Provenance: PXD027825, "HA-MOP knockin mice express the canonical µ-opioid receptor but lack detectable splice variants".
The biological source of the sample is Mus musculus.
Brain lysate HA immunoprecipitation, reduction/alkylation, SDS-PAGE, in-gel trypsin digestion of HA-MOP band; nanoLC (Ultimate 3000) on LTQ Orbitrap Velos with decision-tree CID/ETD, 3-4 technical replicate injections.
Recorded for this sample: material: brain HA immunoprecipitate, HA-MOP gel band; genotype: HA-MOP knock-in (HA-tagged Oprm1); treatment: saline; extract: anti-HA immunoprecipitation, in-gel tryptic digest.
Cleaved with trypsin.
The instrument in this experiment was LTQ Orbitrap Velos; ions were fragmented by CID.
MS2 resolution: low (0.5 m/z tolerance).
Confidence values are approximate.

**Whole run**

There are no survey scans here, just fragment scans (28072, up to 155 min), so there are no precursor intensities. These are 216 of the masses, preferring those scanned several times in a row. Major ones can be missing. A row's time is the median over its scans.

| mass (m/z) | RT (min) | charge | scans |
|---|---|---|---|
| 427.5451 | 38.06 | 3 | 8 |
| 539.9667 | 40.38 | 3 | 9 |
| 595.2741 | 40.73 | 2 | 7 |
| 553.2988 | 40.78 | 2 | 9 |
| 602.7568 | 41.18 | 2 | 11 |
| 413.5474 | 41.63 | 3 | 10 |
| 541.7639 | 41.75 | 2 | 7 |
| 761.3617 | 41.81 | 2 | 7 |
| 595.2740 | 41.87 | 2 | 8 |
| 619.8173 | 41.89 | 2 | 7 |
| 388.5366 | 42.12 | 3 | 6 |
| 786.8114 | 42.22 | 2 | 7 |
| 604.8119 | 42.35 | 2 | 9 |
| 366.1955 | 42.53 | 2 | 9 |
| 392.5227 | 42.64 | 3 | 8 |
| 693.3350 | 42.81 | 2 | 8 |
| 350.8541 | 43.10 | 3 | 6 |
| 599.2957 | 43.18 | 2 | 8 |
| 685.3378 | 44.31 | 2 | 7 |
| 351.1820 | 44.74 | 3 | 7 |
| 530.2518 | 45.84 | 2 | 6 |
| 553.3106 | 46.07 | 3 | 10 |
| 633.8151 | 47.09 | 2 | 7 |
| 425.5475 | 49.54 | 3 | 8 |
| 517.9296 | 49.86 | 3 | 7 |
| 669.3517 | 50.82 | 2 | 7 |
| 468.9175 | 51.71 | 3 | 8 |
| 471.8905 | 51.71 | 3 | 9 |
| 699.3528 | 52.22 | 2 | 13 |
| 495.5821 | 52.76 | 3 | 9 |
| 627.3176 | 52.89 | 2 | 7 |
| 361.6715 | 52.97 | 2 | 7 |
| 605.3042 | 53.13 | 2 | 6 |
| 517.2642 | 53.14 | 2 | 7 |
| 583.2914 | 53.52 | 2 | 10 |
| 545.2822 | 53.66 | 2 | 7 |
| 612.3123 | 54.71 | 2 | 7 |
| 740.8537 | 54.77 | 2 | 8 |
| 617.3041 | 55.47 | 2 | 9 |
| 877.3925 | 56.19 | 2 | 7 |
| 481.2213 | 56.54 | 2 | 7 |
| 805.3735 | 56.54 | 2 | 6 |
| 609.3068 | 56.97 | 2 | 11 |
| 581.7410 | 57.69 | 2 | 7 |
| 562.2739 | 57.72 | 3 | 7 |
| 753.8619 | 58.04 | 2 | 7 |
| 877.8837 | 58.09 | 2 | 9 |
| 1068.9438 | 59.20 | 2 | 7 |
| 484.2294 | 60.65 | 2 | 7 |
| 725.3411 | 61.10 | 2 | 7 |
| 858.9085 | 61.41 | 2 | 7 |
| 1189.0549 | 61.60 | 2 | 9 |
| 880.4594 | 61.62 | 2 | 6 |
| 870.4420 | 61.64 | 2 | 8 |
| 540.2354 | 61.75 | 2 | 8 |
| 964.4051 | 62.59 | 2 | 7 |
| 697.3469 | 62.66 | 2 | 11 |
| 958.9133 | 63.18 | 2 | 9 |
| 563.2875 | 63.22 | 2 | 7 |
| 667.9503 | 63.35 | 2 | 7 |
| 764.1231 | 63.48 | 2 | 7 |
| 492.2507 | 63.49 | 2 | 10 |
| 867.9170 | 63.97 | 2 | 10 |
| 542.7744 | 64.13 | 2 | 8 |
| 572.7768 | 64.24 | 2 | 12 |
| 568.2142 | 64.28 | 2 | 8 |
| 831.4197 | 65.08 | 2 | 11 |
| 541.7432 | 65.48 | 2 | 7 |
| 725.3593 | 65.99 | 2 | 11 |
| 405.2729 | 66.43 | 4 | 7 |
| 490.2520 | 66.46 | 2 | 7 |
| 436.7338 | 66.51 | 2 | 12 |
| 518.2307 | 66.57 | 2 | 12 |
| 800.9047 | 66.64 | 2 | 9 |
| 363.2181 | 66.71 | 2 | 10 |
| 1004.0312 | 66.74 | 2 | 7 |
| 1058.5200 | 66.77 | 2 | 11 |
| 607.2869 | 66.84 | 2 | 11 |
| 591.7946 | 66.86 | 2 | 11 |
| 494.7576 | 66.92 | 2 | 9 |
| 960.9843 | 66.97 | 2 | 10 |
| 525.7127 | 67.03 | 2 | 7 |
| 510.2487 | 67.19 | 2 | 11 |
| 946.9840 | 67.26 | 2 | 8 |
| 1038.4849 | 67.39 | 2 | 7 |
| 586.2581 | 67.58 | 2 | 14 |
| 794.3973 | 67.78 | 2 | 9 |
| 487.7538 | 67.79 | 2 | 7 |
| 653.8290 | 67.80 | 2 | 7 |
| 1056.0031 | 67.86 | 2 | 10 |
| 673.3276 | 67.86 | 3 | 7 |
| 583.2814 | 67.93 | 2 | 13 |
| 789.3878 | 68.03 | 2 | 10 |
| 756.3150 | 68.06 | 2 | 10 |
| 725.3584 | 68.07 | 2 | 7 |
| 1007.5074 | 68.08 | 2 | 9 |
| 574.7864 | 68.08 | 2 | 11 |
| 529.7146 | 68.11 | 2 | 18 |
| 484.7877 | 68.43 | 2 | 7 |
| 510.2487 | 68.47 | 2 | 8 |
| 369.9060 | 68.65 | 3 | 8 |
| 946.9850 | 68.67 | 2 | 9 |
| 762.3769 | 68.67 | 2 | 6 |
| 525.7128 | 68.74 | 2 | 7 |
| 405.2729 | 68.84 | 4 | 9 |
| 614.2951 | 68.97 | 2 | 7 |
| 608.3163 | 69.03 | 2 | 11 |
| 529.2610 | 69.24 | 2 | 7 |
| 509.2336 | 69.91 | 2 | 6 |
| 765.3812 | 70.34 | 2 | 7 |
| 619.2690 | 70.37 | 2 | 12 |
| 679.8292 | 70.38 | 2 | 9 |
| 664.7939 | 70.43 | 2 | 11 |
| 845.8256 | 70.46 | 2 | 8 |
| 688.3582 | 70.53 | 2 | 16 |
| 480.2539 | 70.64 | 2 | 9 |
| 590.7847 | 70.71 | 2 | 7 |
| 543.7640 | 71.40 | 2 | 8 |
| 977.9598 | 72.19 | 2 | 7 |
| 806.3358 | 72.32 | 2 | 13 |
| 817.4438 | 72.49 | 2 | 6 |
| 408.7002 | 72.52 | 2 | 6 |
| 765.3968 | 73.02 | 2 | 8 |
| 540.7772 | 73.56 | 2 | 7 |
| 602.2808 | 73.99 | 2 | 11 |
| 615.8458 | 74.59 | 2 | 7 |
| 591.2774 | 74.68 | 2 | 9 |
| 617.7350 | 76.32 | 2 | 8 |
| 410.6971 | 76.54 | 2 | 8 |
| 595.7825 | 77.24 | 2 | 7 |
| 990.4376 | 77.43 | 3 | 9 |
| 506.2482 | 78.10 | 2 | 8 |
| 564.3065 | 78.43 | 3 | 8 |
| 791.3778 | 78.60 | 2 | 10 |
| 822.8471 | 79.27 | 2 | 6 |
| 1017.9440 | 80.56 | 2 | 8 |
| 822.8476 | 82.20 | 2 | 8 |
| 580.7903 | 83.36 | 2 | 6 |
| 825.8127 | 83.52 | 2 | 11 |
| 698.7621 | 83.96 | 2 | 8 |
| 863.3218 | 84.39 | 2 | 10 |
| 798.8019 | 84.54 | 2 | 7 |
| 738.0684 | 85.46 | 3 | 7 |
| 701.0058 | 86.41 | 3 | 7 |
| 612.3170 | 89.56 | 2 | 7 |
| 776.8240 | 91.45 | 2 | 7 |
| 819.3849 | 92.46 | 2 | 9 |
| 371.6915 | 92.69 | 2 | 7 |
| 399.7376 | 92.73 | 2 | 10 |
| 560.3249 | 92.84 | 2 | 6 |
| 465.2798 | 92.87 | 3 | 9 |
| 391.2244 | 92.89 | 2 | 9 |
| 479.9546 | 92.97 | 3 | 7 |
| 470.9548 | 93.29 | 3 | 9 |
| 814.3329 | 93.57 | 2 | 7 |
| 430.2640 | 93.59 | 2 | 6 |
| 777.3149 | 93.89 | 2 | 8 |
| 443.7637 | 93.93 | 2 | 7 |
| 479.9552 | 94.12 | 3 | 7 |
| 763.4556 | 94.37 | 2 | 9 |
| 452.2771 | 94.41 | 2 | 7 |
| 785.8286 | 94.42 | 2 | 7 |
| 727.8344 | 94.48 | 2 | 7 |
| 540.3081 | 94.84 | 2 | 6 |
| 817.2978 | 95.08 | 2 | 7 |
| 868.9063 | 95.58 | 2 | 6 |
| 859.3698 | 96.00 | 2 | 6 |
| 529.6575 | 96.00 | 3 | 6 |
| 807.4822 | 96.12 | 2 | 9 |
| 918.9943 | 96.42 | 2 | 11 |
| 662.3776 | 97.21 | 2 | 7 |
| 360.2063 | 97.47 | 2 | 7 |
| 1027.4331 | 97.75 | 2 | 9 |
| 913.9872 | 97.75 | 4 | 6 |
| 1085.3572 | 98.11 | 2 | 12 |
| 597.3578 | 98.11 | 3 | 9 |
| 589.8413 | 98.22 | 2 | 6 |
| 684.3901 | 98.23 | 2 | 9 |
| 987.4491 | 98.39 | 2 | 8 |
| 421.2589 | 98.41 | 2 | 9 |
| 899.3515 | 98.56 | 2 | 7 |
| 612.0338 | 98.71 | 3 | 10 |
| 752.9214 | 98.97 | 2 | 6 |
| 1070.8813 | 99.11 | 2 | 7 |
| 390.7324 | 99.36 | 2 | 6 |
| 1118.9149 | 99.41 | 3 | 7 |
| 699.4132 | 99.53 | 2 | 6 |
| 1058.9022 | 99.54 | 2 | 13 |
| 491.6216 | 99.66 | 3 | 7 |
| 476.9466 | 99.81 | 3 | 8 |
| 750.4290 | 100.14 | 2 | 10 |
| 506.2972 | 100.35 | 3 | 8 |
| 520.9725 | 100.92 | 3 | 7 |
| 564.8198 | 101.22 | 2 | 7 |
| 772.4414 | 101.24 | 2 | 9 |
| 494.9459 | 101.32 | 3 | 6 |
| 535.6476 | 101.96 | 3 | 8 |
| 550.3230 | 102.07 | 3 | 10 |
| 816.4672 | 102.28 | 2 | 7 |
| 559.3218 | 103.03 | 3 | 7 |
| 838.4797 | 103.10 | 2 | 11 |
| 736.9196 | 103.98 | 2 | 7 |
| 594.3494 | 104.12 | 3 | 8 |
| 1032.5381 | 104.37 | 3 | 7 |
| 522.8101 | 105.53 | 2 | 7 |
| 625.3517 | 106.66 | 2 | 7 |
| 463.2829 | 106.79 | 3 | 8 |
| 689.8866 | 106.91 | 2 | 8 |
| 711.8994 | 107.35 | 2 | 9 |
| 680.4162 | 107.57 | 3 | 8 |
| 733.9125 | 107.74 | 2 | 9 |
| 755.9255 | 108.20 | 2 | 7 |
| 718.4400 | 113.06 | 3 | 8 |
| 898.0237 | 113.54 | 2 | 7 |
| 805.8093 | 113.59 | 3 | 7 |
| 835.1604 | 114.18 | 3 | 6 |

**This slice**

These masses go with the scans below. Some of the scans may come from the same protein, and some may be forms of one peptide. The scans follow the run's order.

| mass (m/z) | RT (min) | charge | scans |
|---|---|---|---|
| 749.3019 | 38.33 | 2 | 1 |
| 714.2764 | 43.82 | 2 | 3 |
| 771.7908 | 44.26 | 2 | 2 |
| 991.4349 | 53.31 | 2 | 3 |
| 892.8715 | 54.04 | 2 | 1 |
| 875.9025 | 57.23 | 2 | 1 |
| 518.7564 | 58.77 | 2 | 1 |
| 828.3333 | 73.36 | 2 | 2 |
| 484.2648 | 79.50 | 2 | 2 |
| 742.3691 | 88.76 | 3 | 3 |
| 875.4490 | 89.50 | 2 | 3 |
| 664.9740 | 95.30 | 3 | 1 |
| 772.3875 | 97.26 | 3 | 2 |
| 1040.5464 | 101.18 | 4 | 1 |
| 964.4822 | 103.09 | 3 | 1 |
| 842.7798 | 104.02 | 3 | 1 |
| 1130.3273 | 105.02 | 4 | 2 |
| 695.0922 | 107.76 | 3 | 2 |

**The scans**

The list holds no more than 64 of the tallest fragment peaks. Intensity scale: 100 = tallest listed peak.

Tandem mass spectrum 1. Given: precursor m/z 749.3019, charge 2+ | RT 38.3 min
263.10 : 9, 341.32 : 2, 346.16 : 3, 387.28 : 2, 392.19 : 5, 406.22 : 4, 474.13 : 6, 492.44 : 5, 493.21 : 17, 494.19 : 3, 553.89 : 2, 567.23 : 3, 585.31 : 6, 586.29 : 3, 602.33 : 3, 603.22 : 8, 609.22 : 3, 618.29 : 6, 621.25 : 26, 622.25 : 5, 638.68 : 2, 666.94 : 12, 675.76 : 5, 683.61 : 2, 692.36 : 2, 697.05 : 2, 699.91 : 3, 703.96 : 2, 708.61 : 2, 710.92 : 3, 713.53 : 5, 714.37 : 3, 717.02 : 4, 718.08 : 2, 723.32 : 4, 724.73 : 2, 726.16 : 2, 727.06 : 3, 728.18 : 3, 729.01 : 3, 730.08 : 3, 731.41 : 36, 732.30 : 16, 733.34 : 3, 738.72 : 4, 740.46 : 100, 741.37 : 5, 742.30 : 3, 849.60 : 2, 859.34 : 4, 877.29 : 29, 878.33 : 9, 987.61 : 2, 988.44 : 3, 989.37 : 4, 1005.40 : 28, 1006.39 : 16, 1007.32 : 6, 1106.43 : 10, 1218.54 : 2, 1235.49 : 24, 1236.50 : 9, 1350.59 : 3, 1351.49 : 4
Assigned peaks: {"263.10": "y2", "346.16": "b3-NH3", "392.19": "y3", "474.13": "b4-H2O", "493.21": "y4", "494.19": "y4+i", "603.22": "b5-H2O or y5-H2O", "621.25": "y5 or b5", "731.41": "b6-H2O", "740.46": "parent-H2O²⁺", "877.29": "y7 or b7", "989.37": "y8-NH3", "1005.40": "b8", "1006.39": "y8", "1007.32": "y8+i", "1106.43": "b9", "1218.54": "b10-NH3", "1235.49": "b10", "1236.50": "b10+i"}
Candidates:
#1 FQSEEQQQTEDE (confidence 99%)
From: Beta-casein (CSN2, P02666, Bos taurus), a common contaminant

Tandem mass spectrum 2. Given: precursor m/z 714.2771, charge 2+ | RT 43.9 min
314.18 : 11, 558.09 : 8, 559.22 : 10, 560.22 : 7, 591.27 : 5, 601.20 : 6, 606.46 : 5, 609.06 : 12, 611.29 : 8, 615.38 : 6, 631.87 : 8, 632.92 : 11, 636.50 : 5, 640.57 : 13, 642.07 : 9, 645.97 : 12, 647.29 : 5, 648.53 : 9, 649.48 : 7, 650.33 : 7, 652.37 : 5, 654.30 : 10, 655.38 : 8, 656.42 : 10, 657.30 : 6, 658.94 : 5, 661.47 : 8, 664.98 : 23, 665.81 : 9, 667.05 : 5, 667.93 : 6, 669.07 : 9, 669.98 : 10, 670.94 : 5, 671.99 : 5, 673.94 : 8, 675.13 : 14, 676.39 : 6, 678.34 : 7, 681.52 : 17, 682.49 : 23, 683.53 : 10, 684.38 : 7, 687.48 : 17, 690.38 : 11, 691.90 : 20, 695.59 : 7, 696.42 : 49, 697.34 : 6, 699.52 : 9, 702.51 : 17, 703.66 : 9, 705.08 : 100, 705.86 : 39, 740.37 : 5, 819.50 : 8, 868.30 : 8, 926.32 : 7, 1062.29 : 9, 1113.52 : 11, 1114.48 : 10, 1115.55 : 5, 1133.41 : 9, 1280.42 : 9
Assigned peaks: {"609.06": "y5", "690.38": "b7", "705.08": "parent-H2O²⁺", "819.50": "b8", "926.32": "y8", "1062.29": "b10", "1133.41": "b11", "1280.42": "b12"}
Candidates:
#1 DIGSESTEDQAM[Oxidation]E (confidence 70%)
From: Alpha-S1-casein (CSN1S1, P02662, Bos taurus), a common contaminant, if the peptide is right

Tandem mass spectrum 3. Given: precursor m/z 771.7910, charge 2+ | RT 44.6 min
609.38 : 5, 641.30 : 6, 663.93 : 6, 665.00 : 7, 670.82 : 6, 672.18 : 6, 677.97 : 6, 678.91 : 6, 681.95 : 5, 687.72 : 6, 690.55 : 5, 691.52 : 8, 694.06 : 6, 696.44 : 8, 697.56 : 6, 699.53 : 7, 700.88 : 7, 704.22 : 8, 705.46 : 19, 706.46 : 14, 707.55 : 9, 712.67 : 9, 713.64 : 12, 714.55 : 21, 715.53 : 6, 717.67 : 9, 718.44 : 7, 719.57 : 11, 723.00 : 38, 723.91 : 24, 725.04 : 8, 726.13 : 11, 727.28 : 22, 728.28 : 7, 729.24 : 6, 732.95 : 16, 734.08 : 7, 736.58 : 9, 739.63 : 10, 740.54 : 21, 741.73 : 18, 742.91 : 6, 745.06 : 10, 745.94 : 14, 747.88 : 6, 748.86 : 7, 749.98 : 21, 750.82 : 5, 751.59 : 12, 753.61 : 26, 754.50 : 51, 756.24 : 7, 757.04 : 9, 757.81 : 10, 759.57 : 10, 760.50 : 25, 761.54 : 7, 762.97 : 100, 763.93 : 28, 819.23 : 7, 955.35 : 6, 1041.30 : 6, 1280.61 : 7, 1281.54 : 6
Assigned peaks: {"609.38": "y5", "672.18": "b7-H2O", "762.97": "parent-H2O²⁺", "819.23": "b8", "1041.30": "y9", "1280.61": "b12", "1281.54": "b12+i"}
Candidates:
#1 DIGSESTEDQAM[Oxidation]ED (confidence 45%)
From: Alpha-S1-casein (CSN1S1, P02662, Bos taurus), a common contaminant, if the peptide is right

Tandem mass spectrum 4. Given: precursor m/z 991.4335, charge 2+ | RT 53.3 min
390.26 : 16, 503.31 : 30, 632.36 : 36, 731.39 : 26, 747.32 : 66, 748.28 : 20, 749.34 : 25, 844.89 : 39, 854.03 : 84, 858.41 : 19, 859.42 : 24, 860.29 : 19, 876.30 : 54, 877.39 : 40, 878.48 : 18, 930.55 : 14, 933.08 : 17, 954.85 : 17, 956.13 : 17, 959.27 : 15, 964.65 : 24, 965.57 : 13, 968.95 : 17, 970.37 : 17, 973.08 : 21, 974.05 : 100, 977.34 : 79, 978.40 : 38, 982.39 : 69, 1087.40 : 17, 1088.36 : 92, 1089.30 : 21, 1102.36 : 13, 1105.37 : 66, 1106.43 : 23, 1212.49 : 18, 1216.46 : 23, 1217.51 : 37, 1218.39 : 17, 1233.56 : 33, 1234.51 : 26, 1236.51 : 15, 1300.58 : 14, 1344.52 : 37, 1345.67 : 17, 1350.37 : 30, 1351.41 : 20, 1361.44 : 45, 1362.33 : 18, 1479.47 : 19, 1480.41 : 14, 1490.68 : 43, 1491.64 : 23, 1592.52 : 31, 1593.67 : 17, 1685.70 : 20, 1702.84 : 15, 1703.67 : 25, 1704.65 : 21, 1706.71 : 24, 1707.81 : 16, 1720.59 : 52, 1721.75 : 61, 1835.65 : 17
Compared with scan 1, the neutral mass is about 484.26 Da heavier. Moved by the same mass: scan 1's y2 to 747.32 (y6 here), y3 to 876.30 (y7 here), y4 to 977.34 (y8 here), y8 to 1490.68 (y12 here).
Assigned peaks: {"390.26": "y3", "503.31": "y4", "632.36": "y5", "731.39": "b6-H2O", "747.32": "y6", "748.28": "y6+i", "749.34": "b6", "854.03": "y14²⁺", "858.41": "y7-H2O", "859.42": "b7-H2O or y7-NH3", "876.30": "y7", "959.27": "y8-H2O", "977.34": "y8", "978.40": "y8+i", "982.39": "parent-H2O²⁺", "1087.40": "y9-H2O", "1088.36": "b9-H2O or y9-NH3", "1105.37": "y9", "1216.46": "y10-NH3", "1217.51": "b10-H2O", "1233.56": "y10", "1234.51": "y10+i", "1350.37": "b11", "1351.41": "b11+i", "1361.44": "y11", "1362.33": "y11+i", "1479.47": "b12", "1480.41": "b12+i", "1490.68": "y12", "1491.64": "y12+i", "1592.52": "b13", "1593.67": "b13+i", "1703.67": "b14-NH3", "1704.65": "b14-NH3+i", "1706.71": "y14", "1707.81": "y14+i", "1720.59": "b14", "1721.75": "b14+i", "1835.65": "b15"}
Candidates:
#1 FQSEEQQQTEDELQDK (confidence 99%)
From: Beta-casein (CSN2, P02666, Bos taurus), a common contaminant

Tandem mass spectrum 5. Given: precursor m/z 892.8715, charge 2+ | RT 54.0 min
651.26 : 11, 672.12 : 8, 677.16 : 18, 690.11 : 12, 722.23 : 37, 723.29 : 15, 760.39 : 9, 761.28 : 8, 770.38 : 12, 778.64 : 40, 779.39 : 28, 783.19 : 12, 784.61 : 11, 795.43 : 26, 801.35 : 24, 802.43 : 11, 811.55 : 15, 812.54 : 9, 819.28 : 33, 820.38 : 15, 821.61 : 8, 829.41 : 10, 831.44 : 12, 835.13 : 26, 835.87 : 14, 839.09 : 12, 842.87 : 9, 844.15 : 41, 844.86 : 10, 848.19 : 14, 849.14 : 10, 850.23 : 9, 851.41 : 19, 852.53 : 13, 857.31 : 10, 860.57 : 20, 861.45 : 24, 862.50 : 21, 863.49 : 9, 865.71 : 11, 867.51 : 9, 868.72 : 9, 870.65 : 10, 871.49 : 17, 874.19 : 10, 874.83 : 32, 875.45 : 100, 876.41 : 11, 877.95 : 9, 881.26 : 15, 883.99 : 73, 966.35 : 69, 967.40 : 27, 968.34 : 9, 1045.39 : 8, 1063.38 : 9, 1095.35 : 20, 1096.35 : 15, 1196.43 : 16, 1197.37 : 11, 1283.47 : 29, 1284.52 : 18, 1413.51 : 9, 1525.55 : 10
Assigned peaks: {"651.26": "y5", "690.11": "b7", "722.23": "y6", "723.29": "y6+i", "778.64": "y14²⁺", "801.35": "b8-H2O", "802.43": "b8-H2O+i", "819.28": "b8", "820.38": "b8+i", "851.41": "y7", "852.53": "y7+i", "883.99": "parent-H2O²⁺", "966.35": "y8", "967.40": "y8+i", "1045.39": "b10-H2O", "1063.38": "b10", "1095.35": "y9", "1096.35": "y9+i", "1196.43": "y10", "1197.37": "y10+i", "1283.47": "y11", "1284.52": "y11+i", "1525.55": "b14"}
Candidates:
#1 DIGSESTEDQ[Deamidated]AM[Oxidation]EDIK (confidence 98%)
From: Alpha-S1-casein (CSN1S1, P02662, Bos taurus), a common contaminant

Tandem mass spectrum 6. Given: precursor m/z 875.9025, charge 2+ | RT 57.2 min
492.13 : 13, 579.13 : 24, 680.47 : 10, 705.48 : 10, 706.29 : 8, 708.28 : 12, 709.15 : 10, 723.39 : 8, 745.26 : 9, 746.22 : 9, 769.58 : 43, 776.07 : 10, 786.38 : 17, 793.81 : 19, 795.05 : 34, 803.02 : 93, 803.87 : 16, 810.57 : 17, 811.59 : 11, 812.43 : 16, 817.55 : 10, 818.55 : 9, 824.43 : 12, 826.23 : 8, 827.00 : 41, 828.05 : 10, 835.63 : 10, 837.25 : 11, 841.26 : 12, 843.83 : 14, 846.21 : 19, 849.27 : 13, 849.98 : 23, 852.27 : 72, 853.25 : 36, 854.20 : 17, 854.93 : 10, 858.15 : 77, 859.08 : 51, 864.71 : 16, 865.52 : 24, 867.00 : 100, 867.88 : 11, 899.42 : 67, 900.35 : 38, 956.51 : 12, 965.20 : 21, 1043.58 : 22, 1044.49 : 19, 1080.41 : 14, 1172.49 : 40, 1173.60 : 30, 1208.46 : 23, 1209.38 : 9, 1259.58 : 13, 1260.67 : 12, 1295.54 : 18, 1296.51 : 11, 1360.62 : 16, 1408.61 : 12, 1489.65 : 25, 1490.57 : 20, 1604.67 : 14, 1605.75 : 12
Assigned peaks: {"492.13": "y4", "579.13": "y5", "708.28": "y6", "769.58": "y14²⁺", "786.38": "b7", "795.05": "y7", "803.02": "b15²⁺", "852.27": "y8", "853.25": "y8+i", "867.00": "parent-H2O²⁺", "899.42": "b8", "900.35": "b8+i", "956.51": "b9", "965.20": "y9", "1043.58": "b10", "1044.49": "b10+i", "1080.41": "y10", "1172.49": "b11", "1173.60": "b11+i", "1208.46": "y11", "1209.38": "y11+i", "1259.58": "b12", "1260.67": "b12+i", "1295.54": "y12", "1296.51": "y12+i", "1360.62": "b13", "1408.61": "y13", "1489.65": "b14", "1490.57": "b14+i", "1604.67": "b15", "1605.75": "b15+i"}
Candidates:
#1 VNELSKDIGSESTEDQ (confidence 99%)
From: Alpha-S1-casein (CSN1S1, P02662, Bos taurus), a common contaminant

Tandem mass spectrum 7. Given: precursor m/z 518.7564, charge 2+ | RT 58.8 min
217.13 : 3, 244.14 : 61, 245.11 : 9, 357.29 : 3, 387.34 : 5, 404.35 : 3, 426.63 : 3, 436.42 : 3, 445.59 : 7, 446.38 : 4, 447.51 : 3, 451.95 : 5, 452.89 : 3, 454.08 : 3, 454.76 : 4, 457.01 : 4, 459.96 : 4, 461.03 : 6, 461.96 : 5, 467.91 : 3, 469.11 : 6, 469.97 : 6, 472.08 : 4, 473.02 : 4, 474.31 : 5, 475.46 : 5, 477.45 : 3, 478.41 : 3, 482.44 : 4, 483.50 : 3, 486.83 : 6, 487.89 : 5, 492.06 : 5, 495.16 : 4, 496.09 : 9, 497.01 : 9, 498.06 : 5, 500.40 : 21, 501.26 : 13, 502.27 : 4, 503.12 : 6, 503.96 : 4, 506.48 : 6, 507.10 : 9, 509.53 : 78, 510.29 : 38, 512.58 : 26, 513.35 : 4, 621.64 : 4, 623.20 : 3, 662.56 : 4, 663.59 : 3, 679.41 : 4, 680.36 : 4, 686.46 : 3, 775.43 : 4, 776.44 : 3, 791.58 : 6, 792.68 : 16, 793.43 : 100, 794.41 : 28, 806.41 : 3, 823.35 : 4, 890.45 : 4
Assigned peaks: -
Candidates: unknown

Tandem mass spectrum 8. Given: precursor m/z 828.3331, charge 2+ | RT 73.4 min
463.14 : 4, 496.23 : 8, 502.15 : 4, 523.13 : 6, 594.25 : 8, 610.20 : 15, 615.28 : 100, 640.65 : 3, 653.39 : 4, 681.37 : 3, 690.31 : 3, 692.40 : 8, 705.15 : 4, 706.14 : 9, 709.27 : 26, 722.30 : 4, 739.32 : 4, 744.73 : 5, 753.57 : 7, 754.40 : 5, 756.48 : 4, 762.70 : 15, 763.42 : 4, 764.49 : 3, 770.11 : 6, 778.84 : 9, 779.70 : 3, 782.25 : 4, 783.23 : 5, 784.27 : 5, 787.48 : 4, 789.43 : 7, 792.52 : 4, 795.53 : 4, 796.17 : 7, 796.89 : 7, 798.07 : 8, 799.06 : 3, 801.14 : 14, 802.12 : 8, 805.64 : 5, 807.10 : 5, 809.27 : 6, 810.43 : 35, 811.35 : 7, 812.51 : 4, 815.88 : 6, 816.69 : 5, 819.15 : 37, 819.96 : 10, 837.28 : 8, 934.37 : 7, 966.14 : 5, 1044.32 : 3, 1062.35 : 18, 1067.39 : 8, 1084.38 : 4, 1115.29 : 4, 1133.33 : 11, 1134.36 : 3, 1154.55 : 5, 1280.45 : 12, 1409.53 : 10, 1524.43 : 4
Against scan 5, this peptide measures about 129.08 Da lighter. The peaks in common include that scan's b7. Moved by the same mass: scan 5's b10 to 934.37 (b9 here), y7 to 722.30 (y6 here), y8 to 837.28 (y7 here), y10 to 1067.39 (y9 here), y11 to 1154.55 (y10 here).
Assigned peaks: {"502.15": "b5", "523.13": "y4", "594.25": "y5", "690.31": "b7", "722.30": "y6", "801.14": "b8-H2O", "802.12": "b8-H2O+i", "819.15": "parent-H2O²⁺", "837.28": "y7", "934.37": "b9", "1044.32": "b10-H2O", "1062.35": "b10", "1067.39": "y9", "1133.33": "b11", "1134.36": "b11+i", "1154.55": "y10", "1280.45": "b12", "1409.53": "b13", "1524.43": "b14"}
Candidates:
#1 DIGSESTEDQAM[Oxidation]EDI (confidence 99%)
From: Alpha-S1-casein (CSN1S1, P02662, Bos taurus), a common contaminant

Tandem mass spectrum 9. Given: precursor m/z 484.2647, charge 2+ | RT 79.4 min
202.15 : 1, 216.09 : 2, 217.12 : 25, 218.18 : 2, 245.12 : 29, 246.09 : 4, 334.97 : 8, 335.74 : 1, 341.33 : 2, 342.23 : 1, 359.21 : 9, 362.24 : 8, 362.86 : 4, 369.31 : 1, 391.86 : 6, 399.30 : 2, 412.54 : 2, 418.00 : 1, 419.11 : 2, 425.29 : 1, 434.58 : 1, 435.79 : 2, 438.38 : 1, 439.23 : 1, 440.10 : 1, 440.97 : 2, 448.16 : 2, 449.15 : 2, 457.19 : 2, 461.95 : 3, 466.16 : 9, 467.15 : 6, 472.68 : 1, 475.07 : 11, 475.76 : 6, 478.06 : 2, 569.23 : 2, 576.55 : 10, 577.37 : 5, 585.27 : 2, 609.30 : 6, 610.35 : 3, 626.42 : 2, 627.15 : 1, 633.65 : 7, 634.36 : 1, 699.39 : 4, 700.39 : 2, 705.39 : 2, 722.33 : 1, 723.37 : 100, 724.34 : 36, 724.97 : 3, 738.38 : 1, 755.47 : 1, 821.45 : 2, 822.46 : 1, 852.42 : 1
Assigned peaks: {"217.12": "a2", "245.12": "b2", "362.24": "y7²⁺", "399.30": "b4", "475.07": "parent-H2O²⁺", "569.23": "y5", "609.30": "y6-NH3", "610.35": "y6-NH3+i", "723.37": "y7"}
Candidates:
#1 FPPGPVEPK (confidence 95%)
From: Proline rich 22 (Prr22, F6TNE3)

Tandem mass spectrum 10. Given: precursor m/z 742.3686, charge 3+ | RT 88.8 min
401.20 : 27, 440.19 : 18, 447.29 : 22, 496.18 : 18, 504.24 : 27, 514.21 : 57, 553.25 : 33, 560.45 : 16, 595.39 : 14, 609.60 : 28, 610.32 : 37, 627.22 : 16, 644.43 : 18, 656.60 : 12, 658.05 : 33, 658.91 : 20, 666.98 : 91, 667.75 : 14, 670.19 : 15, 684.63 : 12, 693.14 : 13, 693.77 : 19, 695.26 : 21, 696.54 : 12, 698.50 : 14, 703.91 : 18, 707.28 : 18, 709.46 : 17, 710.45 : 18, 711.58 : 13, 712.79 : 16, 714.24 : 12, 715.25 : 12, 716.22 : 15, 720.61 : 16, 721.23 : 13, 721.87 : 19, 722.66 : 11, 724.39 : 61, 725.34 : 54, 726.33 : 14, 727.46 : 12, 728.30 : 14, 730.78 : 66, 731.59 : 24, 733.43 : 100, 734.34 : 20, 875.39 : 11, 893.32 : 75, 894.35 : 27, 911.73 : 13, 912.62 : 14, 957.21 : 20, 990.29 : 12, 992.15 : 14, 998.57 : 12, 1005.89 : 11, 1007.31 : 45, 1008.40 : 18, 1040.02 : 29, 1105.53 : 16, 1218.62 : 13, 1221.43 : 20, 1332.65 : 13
Assigned peaks: {"447.29": "y7²⁺", "504.24": "y8²⁺", "514.21": "y4-H2O", "553.25": "b10²⁺", "609.60": "b11²⁺", "666.98": "b12²⁺", "695.26": "y5", "709.46": "y18³⁺", "875.39": "y7-H2O", "893.32": "y7", "894.35": "y7+i", "911.73": "b16²⁺", "1007.31": "y8", "1008.40": "y8+i", "1040.02": "b18²⁺", "1105.53": "b10", "1218.62": "b11", "1332.65": "b12"}
Candidates:
#1 VAFHESTGYLLNPTYEQQK (confidence 90%)

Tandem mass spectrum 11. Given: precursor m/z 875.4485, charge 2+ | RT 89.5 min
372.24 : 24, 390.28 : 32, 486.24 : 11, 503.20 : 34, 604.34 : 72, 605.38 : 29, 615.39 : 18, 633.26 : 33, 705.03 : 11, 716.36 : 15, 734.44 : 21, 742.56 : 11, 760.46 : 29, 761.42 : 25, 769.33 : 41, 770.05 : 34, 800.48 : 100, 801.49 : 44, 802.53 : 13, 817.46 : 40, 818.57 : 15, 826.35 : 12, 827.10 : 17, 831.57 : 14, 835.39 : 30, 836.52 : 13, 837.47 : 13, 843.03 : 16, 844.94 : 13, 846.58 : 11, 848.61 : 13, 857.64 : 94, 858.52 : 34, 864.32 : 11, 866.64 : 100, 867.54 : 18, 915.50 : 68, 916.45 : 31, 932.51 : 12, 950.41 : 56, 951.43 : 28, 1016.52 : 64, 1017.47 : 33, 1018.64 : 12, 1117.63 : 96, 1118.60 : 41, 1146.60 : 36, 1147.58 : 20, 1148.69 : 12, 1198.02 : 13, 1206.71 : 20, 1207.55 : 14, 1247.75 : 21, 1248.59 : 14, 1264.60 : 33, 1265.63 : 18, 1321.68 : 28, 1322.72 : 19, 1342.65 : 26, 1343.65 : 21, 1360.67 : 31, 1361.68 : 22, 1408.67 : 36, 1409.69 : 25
Assigned peaks: {"372.24": "y3-H2O", "390.28": "y3", "486.24": "b5", "503.20": "y4", "604.34": "y5", "605.38": "y5+i", "615.39": "b6-H2O", "633.26": "b6", "705.03": "y13²⁺", "716.36": "b7-H2O", "734.44": "b7", "760.46": "y14-H2O²⁺", "769.33": "y14²⁺", "800.48": "y7", "801.49": "y7+i", "835.39": "b8", "836.52": "b8+i", "866.64": "parent-H2O²⁺", "915.50": "y8", "916.45": "y8+i", "932.51": "b9-H2O", "950.41": "b9", "951.43": "b9+i", "1016.52": "y9", "1017.47": "y9+i", "1117.63": "y10", "1118.60": "y10+i", "1146.60": "b11", "1147.58": "b11+i", "1264.60": "y11", "1265.63": "y11+i", "1321.68": "y12", "1322.72": "y12+i", "1342.65": "b13-H2O", "1343.65": "b13-H2O+i", "1360.67": "b13", "1361.68": "b13+i", "1408.67": "y13", "1409.69": "y13+i"}
Candidates:
#1 LVESGFTTDPVTIENK (confidence 99%)
From: Immunoglobulin heavy constant mu (Ighm, P01872)

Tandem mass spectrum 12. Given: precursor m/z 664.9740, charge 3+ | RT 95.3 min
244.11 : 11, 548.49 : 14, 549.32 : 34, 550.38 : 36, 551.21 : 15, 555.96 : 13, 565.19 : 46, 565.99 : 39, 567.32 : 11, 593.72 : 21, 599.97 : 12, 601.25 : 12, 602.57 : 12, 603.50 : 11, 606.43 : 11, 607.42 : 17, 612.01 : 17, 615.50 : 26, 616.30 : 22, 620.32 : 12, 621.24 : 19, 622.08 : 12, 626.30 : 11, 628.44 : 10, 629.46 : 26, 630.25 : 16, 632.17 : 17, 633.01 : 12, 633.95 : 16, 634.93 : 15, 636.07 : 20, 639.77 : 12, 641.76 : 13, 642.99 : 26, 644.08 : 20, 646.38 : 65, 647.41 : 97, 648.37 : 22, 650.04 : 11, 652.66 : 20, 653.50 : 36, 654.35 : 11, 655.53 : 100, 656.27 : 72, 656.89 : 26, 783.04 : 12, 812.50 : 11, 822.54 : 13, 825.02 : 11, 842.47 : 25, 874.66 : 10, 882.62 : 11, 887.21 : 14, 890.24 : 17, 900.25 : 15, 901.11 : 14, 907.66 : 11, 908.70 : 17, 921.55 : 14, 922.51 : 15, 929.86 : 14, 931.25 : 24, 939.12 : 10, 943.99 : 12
Assigned peaks: {"629.46": "y12²⁺", "874.66": "y16²⁺", "939.12": "y17²⁺"}
Candidates:
#1 DEPM[Oxidation]DMSVIPVGGEPFQK selected as M+1 (confidence 15%)
#2 DEPMDM[Oxidation]SVIPVGGEPFQK selected as M+1 (confidence 10%)
The peaks do not settle the modification site.
From: TP53-binding protein 1 (Tp53bp1, P70399), if the peptide is right

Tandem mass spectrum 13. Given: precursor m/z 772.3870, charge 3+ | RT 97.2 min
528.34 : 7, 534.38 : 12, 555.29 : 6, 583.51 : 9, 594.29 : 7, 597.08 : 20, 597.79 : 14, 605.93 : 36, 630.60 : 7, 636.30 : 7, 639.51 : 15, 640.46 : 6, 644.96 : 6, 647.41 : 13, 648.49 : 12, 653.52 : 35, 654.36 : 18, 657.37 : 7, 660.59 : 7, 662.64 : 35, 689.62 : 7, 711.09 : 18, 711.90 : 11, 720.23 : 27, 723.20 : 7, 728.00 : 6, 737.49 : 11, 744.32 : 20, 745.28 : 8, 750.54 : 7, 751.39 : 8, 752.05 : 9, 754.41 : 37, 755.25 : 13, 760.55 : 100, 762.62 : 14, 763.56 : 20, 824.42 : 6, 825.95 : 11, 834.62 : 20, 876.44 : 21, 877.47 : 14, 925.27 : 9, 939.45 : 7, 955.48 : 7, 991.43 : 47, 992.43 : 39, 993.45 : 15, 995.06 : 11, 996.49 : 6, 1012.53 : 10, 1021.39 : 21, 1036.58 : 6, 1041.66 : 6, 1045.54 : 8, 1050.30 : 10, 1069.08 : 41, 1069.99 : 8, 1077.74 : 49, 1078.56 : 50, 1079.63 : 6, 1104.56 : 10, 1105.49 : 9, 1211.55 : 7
Assigned peaks: -
Candidates: not identified

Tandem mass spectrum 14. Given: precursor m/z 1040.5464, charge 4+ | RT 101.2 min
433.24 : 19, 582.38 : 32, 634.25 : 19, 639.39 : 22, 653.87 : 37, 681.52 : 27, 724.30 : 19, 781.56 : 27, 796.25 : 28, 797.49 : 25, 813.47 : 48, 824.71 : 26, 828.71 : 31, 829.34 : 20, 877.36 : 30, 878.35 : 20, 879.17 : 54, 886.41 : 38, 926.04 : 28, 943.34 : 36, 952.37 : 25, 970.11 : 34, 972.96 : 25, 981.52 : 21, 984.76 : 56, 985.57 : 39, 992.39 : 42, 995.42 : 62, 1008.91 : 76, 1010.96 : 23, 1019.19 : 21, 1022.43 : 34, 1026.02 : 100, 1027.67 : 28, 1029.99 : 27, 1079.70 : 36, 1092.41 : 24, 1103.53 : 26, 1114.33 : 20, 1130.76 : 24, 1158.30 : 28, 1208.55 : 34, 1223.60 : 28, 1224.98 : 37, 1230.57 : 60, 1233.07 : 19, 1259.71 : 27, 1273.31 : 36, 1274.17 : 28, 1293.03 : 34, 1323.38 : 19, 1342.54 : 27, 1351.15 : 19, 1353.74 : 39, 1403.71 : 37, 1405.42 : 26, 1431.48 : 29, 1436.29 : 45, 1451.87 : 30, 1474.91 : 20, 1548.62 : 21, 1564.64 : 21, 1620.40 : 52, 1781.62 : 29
Assigned peaks: -
Candidates: unidentified

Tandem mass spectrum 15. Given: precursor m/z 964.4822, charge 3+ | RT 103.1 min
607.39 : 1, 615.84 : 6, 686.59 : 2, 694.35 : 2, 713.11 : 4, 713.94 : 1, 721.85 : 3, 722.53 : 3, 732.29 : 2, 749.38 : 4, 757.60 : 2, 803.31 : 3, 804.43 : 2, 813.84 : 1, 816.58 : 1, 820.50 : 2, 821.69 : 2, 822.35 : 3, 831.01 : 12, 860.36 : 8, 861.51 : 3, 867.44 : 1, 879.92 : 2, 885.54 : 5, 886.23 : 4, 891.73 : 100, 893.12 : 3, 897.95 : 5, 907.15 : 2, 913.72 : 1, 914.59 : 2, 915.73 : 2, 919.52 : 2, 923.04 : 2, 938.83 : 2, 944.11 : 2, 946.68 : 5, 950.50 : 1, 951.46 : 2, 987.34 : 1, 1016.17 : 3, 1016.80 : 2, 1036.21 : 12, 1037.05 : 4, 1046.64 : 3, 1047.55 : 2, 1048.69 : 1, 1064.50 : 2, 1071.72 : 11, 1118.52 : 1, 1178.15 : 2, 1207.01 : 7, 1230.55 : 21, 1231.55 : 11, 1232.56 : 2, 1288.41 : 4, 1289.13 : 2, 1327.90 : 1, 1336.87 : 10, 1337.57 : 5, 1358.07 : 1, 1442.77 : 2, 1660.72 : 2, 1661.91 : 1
Assigned peaks: {"615.84": "y11²⁺", "732.29": "b7-NH3", "749.38": "b7", "803.31": "b8-NH3", "804.43": "b8-NH3+i", "831.01": "b16²⁺", "860.36": "y8", "861.51": "y8+i", "891.73": "y25³⁺", "923.04": "b18²⁺", "1016.17": "b19²⁺", "1036.21": "y19²⁺", "1071.72": "y20²⁺", "1178.15": "y22²⁺", "1230.55": "y11", "1231.55": "y11+i", "1288.41": "y24²⁺", "1336.87": "y25²⁺"}
Candidates:
#1 AFPYGNVAFPHLTSSAPSWPSLVDTTK selected as M+1 (confidence 85%)
From: Pre-mRNA 3'-end-processing factor FIP1 (Fip1l1, Q9D824)

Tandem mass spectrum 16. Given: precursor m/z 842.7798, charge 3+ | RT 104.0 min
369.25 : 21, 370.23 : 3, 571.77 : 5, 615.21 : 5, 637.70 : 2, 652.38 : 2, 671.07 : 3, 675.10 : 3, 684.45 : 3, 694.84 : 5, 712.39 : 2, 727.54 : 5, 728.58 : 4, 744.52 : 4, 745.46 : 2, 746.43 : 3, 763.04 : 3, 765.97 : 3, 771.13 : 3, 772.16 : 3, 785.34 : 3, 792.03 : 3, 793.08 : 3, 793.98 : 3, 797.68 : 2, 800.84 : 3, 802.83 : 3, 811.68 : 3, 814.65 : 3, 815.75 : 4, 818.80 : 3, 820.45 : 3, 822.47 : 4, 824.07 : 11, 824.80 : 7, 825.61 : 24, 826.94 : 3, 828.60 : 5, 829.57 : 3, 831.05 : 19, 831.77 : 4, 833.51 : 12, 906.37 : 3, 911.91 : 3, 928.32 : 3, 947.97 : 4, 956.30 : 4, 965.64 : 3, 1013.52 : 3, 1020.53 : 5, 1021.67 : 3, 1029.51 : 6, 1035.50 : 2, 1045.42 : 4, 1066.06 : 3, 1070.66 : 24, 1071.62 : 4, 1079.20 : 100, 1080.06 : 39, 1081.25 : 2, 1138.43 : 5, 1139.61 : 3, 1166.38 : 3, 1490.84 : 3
Assigned peaks: {"369.25": "y3", "370.23": "y3+i", "571.77": "b11²⁺", "615.21": "y5", "825.61": "b8-H2O", "828.60": "y7", "829.57": "y7+i", "906.37": "b17²⁺", "1013.52": "b10", "1029.51": "b19²⁺", "1079.20": "b20²⁺"}
Candidates:
#1 DLHVPIPAVAEMNPNVNVFVPPR selected as M+1 (confidence 60%)
#2 DLHVPIPAVAEMN[Deamidated]PNVNVFVPPR (confidence 10%)
#3 DLHVPIPAVAEMNPNVN[Deamidated]VFVPPR (confidence 10%)
#4 DLHVPIPAVAEMNPN[Deamidated]VNVFVPPR (confidence 5%)
From: Immunoglobulin heavy constant mu (Ighm, P01872)

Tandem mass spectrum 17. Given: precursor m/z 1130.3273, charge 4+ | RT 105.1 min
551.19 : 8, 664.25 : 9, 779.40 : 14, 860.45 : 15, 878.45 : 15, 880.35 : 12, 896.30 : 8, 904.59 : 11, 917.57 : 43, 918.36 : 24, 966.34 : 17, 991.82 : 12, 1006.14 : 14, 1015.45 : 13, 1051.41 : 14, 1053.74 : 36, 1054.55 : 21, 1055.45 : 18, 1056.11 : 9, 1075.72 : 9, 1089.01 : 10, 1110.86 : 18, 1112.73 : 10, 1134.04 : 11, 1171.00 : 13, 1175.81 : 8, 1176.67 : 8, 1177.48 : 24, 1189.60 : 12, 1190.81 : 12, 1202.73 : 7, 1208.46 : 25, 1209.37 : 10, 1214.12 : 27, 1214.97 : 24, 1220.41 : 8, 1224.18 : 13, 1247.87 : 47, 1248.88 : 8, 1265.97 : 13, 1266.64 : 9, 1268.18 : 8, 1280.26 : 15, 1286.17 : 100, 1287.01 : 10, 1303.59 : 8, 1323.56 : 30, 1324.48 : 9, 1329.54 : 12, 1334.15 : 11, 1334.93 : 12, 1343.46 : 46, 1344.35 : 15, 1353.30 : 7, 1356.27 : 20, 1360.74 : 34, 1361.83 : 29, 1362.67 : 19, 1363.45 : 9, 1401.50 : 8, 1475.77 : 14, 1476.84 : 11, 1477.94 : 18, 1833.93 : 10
Assigned peaks: -
Candidates: no confident match

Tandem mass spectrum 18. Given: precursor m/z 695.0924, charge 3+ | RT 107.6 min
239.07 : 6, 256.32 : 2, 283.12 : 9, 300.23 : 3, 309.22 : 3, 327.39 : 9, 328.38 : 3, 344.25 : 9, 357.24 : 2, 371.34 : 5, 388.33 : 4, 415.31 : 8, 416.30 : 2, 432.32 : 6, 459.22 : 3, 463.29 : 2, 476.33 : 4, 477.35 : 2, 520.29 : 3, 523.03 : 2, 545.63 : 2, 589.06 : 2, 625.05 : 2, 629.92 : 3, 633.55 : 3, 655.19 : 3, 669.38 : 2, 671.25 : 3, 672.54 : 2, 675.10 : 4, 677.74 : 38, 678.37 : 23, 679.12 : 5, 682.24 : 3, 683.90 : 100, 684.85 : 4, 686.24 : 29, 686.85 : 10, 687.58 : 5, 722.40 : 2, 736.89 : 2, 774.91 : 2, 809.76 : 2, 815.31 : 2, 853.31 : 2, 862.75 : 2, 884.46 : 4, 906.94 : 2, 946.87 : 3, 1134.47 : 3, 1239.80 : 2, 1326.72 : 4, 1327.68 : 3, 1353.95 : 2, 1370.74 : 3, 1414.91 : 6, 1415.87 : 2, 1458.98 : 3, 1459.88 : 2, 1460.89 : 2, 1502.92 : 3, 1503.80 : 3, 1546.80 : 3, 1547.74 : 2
Assigned peaks: -
Candidates: none found

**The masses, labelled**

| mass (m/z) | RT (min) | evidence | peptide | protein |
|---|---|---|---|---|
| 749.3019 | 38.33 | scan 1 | FQSEEQQQTEDE | CSN2 of Bos taurus, a contaminant |
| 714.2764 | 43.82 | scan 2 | DIGSESTEDQAM[Oxidation]E (uncertain) | CSN1S1 of Bos taurus, a contaminant, if the peptide is right |
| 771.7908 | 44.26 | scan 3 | DIGSESTEDQAM[Oxidation]ED (only a guess) | CSN1S1 of Bos taurus, a contaminant, if the peptide is right |
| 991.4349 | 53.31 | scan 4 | FQSEEQQQTEDELQDK | CSN2 of Bos taurus, a contaminant |
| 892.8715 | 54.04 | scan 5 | DIGSESTEDQ[Deamidated]AM[Oxidation]EDIK | CSN1S1 of Bos taurus, a contaminant |
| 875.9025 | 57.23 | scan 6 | VNELSKDIGSESTEDQ | CSN1S1 of Bos taurus, a contaminant |
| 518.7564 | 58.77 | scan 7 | unknown | - |
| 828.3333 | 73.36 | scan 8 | DIGSESTEDQAM[Oxidation]EDI | CSN1S1 of Bos taurus, a contaminant |
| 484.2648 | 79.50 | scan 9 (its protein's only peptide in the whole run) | FPPGPVEPK | Prr22 (rests on one peptide) |
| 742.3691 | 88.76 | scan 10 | VAFHESTGYLLNPTYEQQK | - |
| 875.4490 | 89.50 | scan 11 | LVESGFTTDPVTIENK | Ighm |
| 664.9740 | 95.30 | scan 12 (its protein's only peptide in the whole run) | DEPM[Oxidation]DMSVIPVGGEPFQK selected as M+1 (only a guess) | Tp53bp1, if the peptide is right (rests on one peptide) |
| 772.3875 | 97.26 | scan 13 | unknown | - |
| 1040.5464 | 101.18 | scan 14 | unknown | - |
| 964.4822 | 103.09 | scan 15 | AFPYGNVAFPHLTSSAPSWPSLVDTTK selected as M+1 | Fip1l1 |
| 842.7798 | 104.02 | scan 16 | DLHVPIPAVAEMNPNVNVFVPPR selected as M+1 (modification uncertain) | Ighm |
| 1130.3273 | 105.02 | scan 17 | unknown | - |
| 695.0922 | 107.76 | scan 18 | unknown | - |

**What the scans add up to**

- Scans 1 and 4: 2 peptides of Beta-casein (CSN2, P02666, Bos taurus), a common contaminant. These scans cover residues 48-63 of its 224 residues.
- Scans 5, 6 and 8: 3 peptides of Alpha-S1-casein (CSN1S1, P02662, Bos taurus), a common contaminant. These scans cover residues 52-73 of its 214 residues. Scans 2 and 3 may belong here too.
- Scans 11 and 16: 2 peptides of Immunoglobulin heavy constant mu (Ighm, P01872). These scans cover residues 98-120 and 155-170 of its 454 residues.